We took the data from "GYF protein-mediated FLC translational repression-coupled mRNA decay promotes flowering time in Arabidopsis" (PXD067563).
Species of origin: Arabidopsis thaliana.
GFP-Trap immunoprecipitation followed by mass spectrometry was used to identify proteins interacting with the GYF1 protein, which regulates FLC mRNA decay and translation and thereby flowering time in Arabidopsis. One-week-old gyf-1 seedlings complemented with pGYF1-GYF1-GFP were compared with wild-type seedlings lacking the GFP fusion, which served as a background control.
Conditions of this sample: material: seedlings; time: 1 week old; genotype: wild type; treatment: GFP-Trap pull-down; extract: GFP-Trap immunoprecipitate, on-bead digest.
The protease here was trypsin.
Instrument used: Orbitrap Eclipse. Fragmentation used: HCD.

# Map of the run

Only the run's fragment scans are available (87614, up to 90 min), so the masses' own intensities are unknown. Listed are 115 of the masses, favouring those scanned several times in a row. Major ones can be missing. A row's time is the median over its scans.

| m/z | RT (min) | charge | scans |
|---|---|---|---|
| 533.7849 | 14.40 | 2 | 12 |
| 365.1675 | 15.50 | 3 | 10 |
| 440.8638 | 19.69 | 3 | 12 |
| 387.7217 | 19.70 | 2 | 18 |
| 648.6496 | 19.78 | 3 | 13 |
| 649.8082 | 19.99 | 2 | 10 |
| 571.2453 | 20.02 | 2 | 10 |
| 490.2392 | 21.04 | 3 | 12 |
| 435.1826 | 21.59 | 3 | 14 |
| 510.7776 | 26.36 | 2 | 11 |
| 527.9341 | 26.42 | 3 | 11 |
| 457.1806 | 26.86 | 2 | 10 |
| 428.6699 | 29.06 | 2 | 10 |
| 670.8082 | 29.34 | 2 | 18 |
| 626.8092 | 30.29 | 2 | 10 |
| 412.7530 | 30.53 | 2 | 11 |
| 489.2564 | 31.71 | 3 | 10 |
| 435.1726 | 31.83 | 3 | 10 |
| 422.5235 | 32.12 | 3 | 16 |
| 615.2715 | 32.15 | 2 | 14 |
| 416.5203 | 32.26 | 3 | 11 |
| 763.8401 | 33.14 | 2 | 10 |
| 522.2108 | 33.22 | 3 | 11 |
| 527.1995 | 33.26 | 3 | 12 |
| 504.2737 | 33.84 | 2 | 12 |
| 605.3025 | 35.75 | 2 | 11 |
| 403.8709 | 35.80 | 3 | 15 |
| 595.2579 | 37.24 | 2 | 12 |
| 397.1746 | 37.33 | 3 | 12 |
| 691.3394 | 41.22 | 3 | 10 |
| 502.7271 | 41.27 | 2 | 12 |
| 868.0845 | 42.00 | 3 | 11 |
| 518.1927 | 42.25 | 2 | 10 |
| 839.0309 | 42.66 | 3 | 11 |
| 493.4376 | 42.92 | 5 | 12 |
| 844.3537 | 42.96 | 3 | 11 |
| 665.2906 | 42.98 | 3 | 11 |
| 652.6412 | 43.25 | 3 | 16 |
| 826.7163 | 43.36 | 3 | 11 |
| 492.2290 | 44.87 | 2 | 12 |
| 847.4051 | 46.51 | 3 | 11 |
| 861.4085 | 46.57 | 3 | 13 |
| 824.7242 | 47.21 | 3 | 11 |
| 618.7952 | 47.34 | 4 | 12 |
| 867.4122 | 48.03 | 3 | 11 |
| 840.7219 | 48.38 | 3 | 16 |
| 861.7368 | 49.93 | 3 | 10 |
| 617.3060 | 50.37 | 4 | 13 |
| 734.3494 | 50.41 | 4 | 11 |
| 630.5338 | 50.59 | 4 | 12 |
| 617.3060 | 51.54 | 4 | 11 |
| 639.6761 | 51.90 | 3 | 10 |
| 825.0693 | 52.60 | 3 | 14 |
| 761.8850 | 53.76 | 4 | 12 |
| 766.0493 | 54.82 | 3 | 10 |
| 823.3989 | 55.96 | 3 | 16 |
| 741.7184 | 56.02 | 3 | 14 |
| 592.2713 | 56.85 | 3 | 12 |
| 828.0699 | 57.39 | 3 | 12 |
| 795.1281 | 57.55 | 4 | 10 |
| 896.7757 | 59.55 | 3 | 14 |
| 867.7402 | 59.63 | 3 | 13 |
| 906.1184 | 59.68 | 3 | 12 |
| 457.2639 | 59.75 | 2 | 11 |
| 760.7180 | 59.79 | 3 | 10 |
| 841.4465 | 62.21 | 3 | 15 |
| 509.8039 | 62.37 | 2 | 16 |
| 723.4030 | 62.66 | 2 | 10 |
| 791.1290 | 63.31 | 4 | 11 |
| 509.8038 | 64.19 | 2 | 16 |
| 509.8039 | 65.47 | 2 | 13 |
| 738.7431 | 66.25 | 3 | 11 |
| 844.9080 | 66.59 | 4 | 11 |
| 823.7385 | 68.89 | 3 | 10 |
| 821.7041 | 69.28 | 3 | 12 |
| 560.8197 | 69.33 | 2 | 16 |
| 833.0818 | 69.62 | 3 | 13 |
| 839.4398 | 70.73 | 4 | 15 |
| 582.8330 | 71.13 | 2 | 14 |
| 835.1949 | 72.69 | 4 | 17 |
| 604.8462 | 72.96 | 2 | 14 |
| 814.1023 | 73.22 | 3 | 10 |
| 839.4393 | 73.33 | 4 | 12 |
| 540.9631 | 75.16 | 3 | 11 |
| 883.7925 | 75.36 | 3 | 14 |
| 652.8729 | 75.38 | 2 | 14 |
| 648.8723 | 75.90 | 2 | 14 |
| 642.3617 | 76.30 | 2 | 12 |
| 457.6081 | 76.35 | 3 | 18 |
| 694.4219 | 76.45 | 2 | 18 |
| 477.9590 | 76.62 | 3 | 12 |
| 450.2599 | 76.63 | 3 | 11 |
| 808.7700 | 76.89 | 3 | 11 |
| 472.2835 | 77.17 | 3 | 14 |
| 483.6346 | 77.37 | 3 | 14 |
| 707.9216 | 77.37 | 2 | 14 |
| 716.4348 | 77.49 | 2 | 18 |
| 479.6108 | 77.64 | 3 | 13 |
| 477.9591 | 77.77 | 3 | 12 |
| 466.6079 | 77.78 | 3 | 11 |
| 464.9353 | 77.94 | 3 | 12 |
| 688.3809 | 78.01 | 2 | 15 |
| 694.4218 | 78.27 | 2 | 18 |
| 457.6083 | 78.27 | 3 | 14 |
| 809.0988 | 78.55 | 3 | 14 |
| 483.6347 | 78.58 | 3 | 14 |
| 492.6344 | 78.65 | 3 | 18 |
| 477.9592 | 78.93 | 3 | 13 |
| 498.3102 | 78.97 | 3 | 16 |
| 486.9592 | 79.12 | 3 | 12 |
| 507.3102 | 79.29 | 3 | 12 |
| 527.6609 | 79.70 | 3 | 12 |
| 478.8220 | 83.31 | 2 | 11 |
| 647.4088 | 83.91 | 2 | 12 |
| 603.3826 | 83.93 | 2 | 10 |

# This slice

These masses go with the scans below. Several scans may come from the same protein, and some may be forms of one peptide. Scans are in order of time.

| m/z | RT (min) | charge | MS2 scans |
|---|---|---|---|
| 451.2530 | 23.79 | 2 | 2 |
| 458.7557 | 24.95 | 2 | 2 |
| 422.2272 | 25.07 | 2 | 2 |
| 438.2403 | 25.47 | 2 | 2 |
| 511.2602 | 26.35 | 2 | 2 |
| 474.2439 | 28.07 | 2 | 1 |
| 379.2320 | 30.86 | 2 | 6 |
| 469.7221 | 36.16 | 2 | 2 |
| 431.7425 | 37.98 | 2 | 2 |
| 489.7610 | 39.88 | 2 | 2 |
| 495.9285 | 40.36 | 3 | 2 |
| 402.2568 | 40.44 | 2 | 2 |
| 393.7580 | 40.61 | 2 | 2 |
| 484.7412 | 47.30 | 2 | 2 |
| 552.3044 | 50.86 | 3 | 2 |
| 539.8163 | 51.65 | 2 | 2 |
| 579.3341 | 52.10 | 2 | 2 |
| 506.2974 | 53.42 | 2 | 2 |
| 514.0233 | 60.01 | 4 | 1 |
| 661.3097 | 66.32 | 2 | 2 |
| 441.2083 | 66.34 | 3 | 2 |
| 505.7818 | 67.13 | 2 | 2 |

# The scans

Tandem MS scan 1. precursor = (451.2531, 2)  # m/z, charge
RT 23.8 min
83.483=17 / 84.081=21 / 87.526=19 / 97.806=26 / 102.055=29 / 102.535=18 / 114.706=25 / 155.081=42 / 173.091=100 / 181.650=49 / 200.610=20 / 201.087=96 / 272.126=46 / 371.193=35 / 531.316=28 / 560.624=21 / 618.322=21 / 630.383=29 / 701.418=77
Peak assignments: y5 at 531.316, y6 +V at 630.383, y7 +A at 701.418, b2 +AE at 201.087, b3 +A at 272.126, b4 +V at 371.193, a2 at 173.091, K-17 immonium at 84.081, E immonium at 102.055
Candidates, best first:
1) AEAVEAALK: 90%

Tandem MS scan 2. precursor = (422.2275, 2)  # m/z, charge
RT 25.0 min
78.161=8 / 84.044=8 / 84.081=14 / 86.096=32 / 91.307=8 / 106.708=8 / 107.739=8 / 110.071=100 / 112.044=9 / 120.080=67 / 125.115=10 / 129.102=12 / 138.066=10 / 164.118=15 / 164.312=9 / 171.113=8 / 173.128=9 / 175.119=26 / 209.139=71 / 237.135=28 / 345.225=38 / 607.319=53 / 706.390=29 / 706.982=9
Peak assignments: y1 +R at 175.119, y3 +GL at 345.225, y5 +FD at 607.319, y6 +V at 706.390, b2 +HV at 237.135, a2 at 209.139, int. GL at 171.113, L/I immonium at 86.096, H immonium at 110.071, F immonium at 120.080
Candidates, best first:
1) HVFDGLR: 90%

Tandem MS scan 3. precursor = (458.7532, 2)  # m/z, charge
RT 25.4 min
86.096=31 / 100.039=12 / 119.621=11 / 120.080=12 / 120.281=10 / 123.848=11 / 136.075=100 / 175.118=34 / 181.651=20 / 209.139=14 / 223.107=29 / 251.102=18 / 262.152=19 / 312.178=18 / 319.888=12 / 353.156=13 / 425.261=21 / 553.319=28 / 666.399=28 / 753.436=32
Peak assignments: y1 +R at 175.118, y2 +H at 312.178, y3 +I at 425.261, y4 +Q at 553.319, y5 +L at 666.399, y6 +S at 753.436, b2 +YS at 251.102, a2 at 223.107, L/I immonium at 86.096, Y immonium at 136.075
Candidates, best first:
1) YSLQIHR: 99%

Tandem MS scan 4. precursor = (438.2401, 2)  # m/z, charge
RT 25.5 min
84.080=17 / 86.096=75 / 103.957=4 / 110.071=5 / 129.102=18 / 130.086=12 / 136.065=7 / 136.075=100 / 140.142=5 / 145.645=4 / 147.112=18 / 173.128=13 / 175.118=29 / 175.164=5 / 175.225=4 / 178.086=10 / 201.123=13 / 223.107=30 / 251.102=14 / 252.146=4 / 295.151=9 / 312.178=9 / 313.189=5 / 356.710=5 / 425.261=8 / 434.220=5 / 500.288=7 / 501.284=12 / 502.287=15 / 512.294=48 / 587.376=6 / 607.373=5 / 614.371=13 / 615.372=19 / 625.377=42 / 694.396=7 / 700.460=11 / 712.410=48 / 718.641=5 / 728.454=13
Peak assignments: y1 +R at 175.118, y2 +H at 312.178, y3 +I at 425.261, y4 +S at 512.294, y5 +L at 625.377, y5^2+ at 313.189, y6 +S at 712.410, y6^2+ at 356.710, b2 +YS at 251.102, y2-17 at 295.151, y6-18 at 694.396, a2 at 223.107, int. SL-28 at 173.128, int. SL at 201.123, L/I immonium at 86.096, H immonium at 110.071, Y immonium at 136.075
Candidates, best first:
1) YSLSIHR: 99%

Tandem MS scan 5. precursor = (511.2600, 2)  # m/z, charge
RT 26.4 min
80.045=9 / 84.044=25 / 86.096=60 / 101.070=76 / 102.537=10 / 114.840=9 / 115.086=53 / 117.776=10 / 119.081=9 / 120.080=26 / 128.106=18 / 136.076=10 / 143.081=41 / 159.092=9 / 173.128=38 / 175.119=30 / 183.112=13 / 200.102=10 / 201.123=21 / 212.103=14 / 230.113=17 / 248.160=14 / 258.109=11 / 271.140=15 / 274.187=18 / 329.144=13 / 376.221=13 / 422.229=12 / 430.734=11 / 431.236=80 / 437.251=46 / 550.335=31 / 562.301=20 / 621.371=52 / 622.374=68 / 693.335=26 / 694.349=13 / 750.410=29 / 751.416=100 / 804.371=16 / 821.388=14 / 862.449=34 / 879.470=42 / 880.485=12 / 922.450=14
Peak assignments: y2 +TK at 248.160, y3 +Q at 376.221, y4 +W at 562.301, y5 +M at 693.335, y6 +Q at 821.388, y7 +T at 922.450, b2 +VT at 201.123, y6-17 at 804.371, b2-18 at 183.112, a2 at 173.128, Q-17 immonium at 84.044, Q immonium at 101.070, W immonium at 159.092
Candidates, best first:
1) VTQMWQTK: 99%
Likely also present: AAQEALYVR (2+), giving b2 at 143.081, y1 at 175.119, b3 at 271.140, y2 at 274.187, y3 at 437.251, y4 at 550.335, y5 at 621.371, y6 at 750.410

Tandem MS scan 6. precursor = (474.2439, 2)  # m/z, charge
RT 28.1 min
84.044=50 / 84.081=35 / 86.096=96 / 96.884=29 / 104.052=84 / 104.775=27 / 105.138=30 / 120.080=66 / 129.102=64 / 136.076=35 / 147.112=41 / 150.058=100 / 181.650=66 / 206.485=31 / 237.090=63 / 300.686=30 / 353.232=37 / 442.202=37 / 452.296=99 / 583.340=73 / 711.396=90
Peak assignments: y1 +M at 150.058, y2 +S at 237.090, b3 +RPV at 353.232, b4 +V at 452.296, b5 +M at 583.340, b6 +Q at 711.396, Q-17 immonium at 84.044, M immonium at 104.052
Candidates, best first:
1) RPVVMQSM: 99%

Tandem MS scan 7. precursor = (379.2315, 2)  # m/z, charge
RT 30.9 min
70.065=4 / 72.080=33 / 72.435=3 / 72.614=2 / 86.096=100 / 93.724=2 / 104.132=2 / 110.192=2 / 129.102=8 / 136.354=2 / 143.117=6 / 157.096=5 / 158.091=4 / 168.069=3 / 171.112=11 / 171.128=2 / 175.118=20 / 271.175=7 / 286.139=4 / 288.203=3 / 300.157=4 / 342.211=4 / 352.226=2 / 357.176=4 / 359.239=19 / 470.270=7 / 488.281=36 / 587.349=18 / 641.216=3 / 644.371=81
Peak assignments: y1 +R at 175.118, y2 +L at 288.203, y3 +A at 359.239, y4 +E at 488.281, y5 +V at 587.349, y6 +G at 644.371, b2 +LG at 171.112, y1-17 at 158.091, y2-17 at 271.175, y3-17 at 342.211, y4-18 at 470.270, a2 at 143.117, int. GV-28 at 129.102, int. GV at 157.096, int. GVE at 286.139, int. GVEA at 357.176, V immonium at 72.080, L/I immonium at 86.096
Candidates, best first:
1) LGVEALR: 99%

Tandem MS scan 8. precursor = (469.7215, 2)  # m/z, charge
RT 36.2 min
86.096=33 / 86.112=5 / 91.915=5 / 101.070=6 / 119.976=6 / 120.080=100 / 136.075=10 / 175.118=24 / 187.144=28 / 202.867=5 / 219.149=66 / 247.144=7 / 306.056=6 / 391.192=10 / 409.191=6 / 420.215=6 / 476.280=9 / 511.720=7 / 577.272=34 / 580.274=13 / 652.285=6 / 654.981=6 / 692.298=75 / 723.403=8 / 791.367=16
Peak assignments: y1 +R at 175.118, y3 +TD at 391.192, y4 +W at 577.272, y5 +D at 692.298, y6 +V at 791.367, b2 +FV at 247.144, a2 at 219.149, F immonium at 120.080
Candidates, best first:
1) FVDWTDR: 99%

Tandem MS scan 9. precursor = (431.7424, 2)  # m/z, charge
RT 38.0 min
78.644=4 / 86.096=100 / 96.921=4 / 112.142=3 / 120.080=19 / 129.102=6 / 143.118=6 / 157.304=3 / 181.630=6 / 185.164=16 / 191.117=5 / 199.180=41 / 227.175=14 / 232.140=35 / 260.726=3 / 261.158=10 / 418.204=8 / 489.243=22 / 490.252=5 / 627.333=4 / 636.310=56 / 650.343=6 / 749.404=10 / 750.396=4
Peak assignments: y2 +GR at 232.140, y4 +AD at 418.204, y5 +A at 489.243, y6 +F at 636.310, b2 +LL at 227.175, a2 at 199.180, int. LF at 261.158, L/I immonium at 86.096, F immonium at 120.080
Candidates, best first:
1) LLFAADGR: 99%

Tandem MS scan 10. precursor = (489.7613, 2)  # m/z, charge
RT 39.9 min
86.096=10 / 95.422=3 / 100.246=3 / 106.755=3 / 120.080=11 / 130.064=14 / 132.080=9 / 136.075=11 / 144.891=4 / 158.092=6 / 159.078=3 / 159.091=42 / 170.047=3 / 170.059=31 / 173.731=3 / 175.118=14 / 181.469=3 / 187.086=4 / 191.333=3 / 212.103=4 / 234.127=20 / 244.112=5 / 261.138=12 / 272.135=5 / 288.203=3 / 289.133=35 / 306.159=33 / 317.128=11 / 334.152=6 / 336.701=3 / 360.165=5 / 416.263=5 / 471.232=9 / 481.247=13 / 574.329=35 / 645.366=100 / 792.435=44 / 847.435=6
Peak assignments: y1 +R at 175.118, y2 +I at 288.203, y3 +Q at 416.263, y5 +GT at 574.329, y6 +A at 645.366, y7 +F at 792.435, b2 +WF at 334.152, y1-17 at 158.092, a2 at 306.159, precursor-17^2+ at 481.247, int. GT at 159.078, L/I immonium at 86.096, F immonium at 120.080, W immonium at 159.091
Candidates, best first:
1) WFAGTQIR: 99%

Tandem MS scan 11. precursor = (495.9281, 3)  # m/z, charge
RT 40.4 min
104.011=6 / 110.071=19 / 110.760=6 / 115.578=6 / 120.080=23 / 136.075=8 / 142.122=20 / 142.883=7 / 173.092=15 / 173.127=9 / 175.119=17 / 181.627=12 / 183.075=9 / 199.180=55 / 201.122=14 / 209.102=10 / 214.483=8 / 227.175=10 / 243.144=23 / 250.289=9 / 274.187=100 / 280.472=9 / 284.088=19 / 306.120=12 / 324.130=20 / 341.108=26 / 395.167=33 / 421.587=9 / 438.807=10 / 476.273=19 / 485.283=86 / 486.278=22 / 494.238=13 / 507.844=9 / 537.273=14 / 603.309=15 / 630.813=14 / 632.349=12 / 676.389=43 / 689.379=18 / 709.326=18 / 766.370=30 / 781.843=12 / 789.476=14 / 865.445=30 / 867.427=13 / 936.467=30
Peak assignments: y1 +R at 175.119, y2 +V at 274.187, y5 +DVD at 603.309, y6 +Y at 766.370, y7 +V at 865.445, y8 +A at 936.467, y9^2+ +H at 537.273, b2 +LI at 227.175, a2 at 199.180, int. GEH-18 at 306.120, int. GEH at 324.130, int. GEHA at 395.167, H immonium at 110.071, Y immonium at 136.075
Candidates, best first:
1) LIGEHAVYDVDVR: 99%

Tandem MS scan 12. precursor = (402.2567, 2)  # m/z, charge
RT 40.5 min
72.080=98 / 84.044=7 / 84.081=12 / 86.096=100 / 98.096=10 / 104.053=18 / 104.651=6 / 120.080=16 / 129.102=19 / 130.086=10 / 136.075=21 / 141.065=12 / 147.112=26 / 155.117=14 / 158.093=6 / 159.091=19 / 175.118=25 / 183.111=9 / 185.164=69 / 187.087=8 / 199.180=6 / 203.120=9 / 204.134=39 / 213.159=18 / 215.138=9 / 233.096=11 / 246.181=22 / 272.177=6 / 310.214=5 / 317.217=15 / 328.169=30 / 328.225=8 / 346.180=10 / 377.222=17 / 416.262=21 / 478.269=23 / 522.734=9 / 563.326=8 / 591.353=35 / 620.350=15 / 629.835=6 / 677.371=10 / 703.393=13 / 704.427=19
Peak assignments: y1 +K at 147.112, y2 +V at 246.181, y3 +M at 377.222, y4 +T at 478.269, y5 +L at 591.353, b2 +VL at 213.159, y1-18 at 129.102, y1-17 at 130.086, a2 at 185.164, int. LT at 215.138, int. TM at 233.096, int. LLT-18 at 310.214, int. LTM-18 at 328.169, int. LLT at 328.225, int. LTM at 346.180, V immonium at 72.080, K-17 immonium at 84.081, L/I immonium at 86.096, M immonium at 104.053
Candidates, best first:
1) VLLTMVK: 80%
2) IVITMVK: 15%
The fragments do not clearly separate these candidates.

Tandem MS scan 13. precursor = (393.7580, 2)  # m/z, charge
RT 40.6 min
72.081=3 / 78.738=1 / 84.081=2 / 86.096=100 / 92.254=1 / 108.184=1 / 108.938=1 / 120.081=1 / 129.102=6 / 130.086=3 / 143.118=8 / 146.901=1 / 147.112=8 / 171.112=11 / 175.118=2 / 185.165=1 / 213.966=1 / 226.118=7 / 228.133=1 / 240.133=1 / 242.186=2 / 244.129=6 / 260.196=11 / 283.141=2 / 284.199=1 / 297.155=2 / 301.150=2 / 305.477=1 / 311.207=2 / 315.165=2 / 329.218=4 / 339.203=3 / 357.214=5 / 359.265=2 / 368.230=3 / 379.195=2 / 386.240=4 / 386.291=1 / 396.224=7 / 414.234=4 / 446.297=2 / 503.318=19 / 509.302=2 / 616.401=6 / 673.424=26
Peak assignments: y1 +K at 147.112, y2 +I at 260.196, y3 +V at 359.265, y4 +S at 446.297, y5 +G at 503.318, y6 +I at 616.401, y7 +G at 673.424, b2 +LG at 171.112, b3 +I at 284.199, y1-18 at 129.102, y1-17 at 130.086, y2-18 at 242.186, a2 at 143.118, int. GSV-18 at 226.118, int. GIG at 228.133, int. GSV at 244.129, int. GIGS at 315.165, int. IGSV at 357.214, V immonium at 72.081, K-17 immonium at 84.081, L/I immonium at 86.096
Candidates, best first:
1) LGIGSVIK: 99%

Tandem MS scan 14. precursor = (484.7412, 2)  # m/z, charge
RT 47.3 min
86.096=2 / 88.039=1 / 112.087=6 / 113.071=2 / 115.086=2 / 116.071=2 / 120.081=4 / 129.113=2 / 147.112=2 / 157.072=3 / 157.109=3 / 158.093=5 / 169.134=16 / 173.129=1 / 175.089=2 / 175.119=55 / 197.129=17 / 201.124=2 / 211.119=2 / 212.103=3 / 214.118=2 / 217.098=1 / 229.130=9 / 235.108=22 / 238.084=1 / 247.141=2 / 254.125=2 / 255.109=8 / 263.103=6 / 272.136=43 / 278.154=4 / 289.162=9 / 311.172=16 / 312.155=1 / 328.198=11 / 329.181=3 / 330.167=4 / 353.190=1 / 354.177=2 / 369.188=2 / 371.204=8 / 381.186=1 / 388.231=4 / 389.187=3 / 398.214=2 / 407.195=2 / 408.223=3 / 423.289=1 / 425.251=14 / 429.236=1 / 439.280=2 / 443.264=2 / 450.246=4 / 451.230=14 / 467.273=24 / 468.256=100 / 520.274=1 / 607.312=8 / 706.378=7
Peak assignments: y1 +K at 147.112, y2 +M at 278.154, y3 +E at 407.195, y4 +I at 520.274, y5 +S at 607.312, y6 +V at 706.378, b2 +DF at 263.103, y3-18 at 389.187, a1 at 88.039, a2 at 235.108, L/I immonium at 86.096, F immonium at 120.081
Candidates, best first:
1) DFVSIEMK: 90%

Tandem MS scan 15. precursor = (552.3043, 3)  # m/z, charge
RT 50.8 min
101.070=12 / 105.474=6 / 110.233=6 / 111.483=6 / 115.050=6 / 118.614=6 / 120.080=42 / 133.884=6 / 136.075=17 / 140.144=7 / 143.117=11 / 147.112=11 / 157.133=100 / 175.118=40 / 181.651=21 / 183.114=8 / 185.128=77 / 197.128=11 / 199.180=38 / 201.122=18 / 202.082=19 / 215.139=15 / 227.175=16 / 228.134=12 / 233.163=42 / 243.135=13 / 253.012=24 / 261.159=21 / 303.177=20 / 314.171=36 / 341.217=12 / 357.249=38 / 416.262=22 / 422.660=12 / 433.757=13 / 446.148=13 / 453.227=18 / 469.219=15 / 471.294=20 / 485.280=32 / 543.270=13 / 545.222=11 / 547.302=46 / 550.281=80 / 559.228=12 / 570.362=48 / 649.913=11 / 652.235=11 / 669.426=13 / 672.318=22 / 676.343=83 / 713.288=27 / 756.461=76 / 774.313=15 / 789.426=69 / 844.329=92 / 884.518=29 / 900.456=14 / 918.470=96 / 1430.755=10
Peak assignments: y1 +K at 147.112, y3 +PI at 357.249, y4 +N at 471.294, y5 +V at 570.362, y6 +V at 669.426, y7 +S at 756.461, y8 +Q at 884.518, b2 +II at 227.175, b3 +N at 341.217, b6 +SDE at 672.318, y8-18^2+ at 433.757, a2 at 199.180, int. NSDE at 446.148, Q immonium at 101.070
Candidates, best first:
1) IINSDEVQSVVNPIK: 99%

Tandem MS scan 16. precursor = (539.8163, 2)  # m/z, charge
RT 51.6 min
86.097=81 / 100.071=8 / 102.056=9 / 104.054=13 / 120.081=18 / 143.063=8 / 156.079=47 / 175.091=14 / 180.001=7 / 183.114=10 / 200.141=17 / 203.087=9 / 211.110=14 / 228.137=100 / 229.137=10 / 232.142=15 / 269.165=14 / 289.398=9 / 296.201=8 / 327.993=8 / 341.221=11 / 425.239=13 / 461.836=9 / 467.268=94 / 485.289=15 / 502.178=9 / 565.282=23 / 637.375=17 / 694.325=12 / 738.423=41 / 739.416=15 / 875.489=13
Peak assignments: y1 +H at 156.079, y2 +L at 269.165, y4 +PT at 467.268, y6 +AV at 637.375, y7 +T at 738.423, b2 +LN at 228.137, b3 +I at 341.221, b2-17 at 211.110, a2 at 200.141, L/I immonium at 86.097
Candidates, best first:
1) LNITAVPTLH: 99%

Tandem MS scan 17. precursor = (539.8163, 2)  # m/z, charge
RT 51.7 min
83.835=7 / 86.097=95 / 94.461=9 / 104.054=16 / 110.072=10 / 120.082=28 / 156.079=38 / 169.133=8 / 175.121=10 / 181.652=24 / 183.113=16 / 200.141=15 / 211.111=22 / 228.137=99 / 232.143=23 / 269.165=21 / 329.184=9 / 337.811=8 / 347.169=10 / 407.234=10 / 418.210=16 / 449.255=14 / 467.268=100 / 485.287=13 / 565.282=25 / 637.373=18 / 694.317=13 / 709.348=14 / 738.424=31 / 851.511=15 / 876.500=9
The same precursor as scan 16 and at about the same time. The peaks in common include that scan's b2, y1, y2, y4, y6 and y7.
Peak assignments: y1 +H at 156.079, y2 +L at 269.165, y4 +PT at 467.268, y6 +AV at 637.373, y7 +T at 738.424, y8 +I at 851.511, b2 +LN at 228.137, y4-18 at 449.255, b2-17 at 211.111, a2 at 200.141, int. NIT at 329.184, L/I immonium at 86.097, H immonium at 110.072
Candidates, best first:
1) LNITAVPTLH: 99%

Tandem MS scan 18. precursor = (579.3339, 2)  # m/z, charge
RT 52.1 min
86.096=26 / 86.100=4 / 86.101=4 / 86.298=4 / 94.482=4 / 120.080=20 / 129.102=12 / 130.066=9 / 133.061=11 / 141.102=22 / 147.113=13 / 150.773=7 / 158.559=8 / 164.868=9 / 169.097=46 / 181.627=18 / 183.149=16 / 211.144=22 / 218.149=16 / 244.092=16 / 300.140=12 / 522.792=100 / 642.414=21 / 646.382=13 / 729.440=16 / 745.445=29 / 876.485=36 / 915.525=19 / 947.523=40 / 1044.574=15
Peak assignments: y1 +K at 147.113, y2 +A at 218.149, y6 at 646.382, y7 +V at 745.445, y8 +M at 876.485, y9 +A at 947.523, y10 +P at 1044.574, y10^2+ at 522.792, b2 +IP at 211.144, y1-18 at 129.102, a2 at 183.149, int. PA-28 at 141.102, int. PA at 169.097, int. PAM at 300.140, L/I immonium at 86.096
Candidates, best first:
1) IPAMVDTLVAK: 99%

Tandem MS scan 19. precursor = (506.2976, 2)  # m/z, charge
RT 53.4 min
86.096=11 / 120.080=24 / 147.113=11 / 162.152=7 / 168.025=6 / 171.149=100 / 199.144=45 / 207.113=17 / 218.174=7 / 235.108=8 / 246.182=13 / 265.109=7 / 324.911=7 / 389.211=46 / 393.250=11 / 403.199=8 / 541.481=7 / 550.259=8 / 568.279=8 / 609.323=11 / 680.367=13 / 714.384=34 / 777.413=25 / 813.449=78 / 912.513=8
Peak assignments: y1 +K at 147.113, y2 +V at 246.182, y3 +F at 393.250, y6 +SSF at 714.384, y7 +V at 813.449, y8 +V at 912.513, b2 +VV at 199.144, a2 at 171.149, int. SF-28 at 207.113, int. SF at 235.108, F immonium at 120.080
Candidates, best first:
1) VVVSSFFVK: 99%

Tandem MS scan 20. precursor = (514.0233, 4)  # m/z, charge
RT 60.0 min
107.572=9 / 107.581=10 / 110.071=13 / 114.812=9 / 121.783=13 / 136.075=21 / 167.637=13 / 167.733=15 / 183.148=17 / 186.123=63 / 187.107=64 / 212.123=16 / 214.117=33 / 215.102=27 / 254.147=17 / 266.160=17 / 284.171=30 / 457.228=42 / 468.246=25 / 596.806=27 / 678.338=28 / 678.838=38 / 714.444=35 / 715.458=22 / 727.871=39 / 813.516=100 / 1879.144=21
Peak assignments: y2 +HK at 284.171, y10^2+ at 596.806, y11^2+ +Y at 678.338, y12^2+ +V at 727.871, b2 +DV at 215.102, y2-18 at 266.160, b5-18 at 468.246, a2 at 187.107, H immonium at 110.071, Y immonium at 136.075, y11^2+ 13C at 678.838
Candidates, best first:
1) DVVATIVYEIRPNPSDHK: 90%

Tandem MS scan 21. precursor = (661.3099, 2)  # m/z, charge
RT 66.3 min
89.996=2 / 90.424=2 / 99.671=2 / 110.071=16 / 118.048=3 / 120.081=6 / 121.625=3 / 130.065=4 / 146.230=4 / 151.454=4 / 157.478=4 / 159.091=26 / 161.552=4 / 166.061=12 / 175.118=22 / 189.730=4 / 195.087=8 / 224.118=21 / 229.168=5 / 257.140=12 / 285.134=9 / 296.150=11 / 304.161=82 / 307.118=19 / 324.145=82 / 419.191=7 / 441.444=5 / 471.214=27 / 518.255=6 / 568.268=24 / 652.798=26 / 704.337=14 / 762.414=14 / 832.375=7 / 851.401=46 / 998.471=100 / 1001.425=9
Peak assignments: y1 +R at 175.118, y2 +E at 304.161, y3 +D at 419.191, y4 +V at 518.255, y5 +W at 704.337, y6 +F at 851.401, y7 +F at 998.471, y8^2+ +H at 568.268, b2 +WH at 324.145, b3 +F at 471.214, a2 at 296.150, precursor-17^2+ at 652.798, int. HF-28 at 257.140, int. HF at 285.134, H immonium at 110.071, F immonium at 120.081, W immonium at 159.091
Candidates, best first:
1) WHFFWVDER: 99%

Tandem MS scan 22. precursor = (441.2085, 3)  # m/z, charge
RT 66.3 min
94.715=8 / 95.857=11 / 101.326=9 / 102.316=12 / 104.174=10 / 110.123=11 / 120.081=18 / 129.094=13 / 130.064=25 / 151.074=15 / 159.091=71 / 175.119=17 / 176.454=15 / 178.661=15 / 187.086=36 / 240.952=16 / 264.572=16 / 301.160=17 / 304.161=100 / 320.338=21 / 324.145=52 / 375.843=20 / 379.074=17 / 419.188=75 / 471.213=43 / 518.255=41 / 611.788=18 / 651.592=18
The same neutral mass as scan 21, in a different charge state and at about the same time. The peaks in common include scan 21's b2, b3, y1, y2, y3 and y4.
Peak assignments: y1 +R at 175.119, y2 +E at 304.161, y3 +D at 419.188, y4 +V at 518.255, b2 +WH at 324.145, b3 +F at 471.213, F immonium at 120.081, W immonium at 159.091
Candidates, best first:
1) WHFFWVDER: 99%

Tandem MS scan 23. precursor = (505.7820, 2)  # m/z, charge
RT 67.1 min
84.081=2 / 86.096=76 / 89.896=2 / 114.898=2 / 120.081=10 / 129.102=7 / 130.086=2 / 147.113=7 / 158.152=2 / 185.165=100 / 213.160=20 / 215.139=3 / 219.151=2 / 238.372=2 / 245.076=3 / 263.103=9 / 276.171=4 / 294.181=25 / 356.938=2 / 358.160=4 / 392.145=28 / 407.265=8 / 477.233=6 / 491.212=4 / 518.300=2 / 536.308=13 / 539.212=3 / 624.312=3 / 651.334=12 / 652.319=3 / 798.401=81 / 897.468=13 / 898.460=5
Peak assignments: y1 +K at 147.113, y2 +F at 294.181, y3 +I at 407.265, y4 +E at 536.308, y5 +D at 651.334, y6 +F at 798.401, y7 +V at 897.468, b2 +LV at 213.160, y1-18 at 129.102, y1-17 at 130.086, y2-18 at 276.171, y4-18 at 518.300, a2 at 185.165, int. DE at 245.076, int. FD at 263.103, int. DEI at 358.160, int. FDE at 392.145, int. VFDE at 491.212, K-17 immonium at 84.081, L/I immonium at 86.096, F immonium at 120.081
Candidates, best first:
1) LVFDEIFK: 99%

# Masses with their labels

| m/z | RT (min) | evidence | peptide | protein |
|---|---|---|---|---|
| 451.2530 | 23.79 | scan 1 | AEAVEAALK | PGL3 |
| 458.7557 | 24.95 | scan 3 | YSLQIHR | FPS2 |
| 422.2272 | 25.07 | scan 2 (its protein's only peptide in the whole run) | HVFDGLR | 16S rRNA processing protein RimM family (A0A5S9YCN4) (rests on one peptide) |
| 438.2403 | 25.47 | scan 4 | YSLSIHR | FPS1 |
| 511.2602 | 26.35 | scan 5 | VTQMWQTK | MMT1 |
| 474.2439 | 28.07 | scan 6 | RPVVMQSM | PAHX |
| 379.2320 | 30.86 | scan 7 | LGVEALR | At2g21390 (or a close relative) |
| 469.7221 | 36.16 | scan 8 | FVDWTDR | At1g62640 |
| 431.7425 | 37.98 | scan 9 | LLFAADGR | glutamate-1-semialdehyde 2,1-aminomutase (A0A7G2ESI9) |
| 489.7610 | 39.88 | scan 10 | WFAGTQIR | XDH1 (or a close relative) |
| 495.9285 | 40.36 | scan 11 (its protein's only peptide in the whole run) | LIGEHAVYDVDVR | VCS (rests on one peptide) |
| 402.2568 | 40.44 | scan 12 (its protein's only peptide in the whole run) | VLLTMVK (uncertain) | tRNA (guanine(10)-N(2))-methyltransferase (A0A5S9XFT6), if the peptide is right (rests on one peptide) |
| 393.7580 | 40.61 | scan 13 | LGIGSVIK | FKBP53 |
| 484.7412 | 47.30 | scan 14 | DFVSIEMK | PAHX |
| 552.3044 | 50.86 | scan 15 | IINSDEVQSVVNPIK | RPL4D |
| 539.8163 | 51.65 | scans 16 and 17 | LNITAVPTLH | At2g35010 |
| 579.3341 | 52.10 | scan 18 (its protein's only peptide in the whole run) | IPAMVDTLVAK | MAP65-1 (rests on one peptide) |
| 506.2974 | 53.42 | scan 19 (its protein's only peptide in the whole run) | VVVSSFFVK | CRY1 (rests on one peptide) |
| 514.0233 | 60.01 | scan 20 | DVVATIVYEIRPNPSDHK | PITH domain-containing protein (A0A178VUE6) |
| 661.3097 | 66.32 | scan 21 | WHFFWVDER | PGL3 |
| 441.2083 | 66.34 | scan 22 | WHFFWVDER | PGL3 |
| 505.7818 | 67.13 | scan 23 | LVFDEIFK | RPL3A |

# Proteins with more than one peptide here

- Scans 1, 21 and 22: 2 peptides of 6-phosphogluconolactonase 3, chloroplastic (PGL3, Q84WW2). These scans cover residues 144-152 and 288-296 of its 325 residues.
- Scans 6 and 14: 2 peptides of Phytanoyl-CoA dioxygenase (PAHX, Q9ZVF6). These scans cover residues 131-138 and 218-225 of its 283 residues.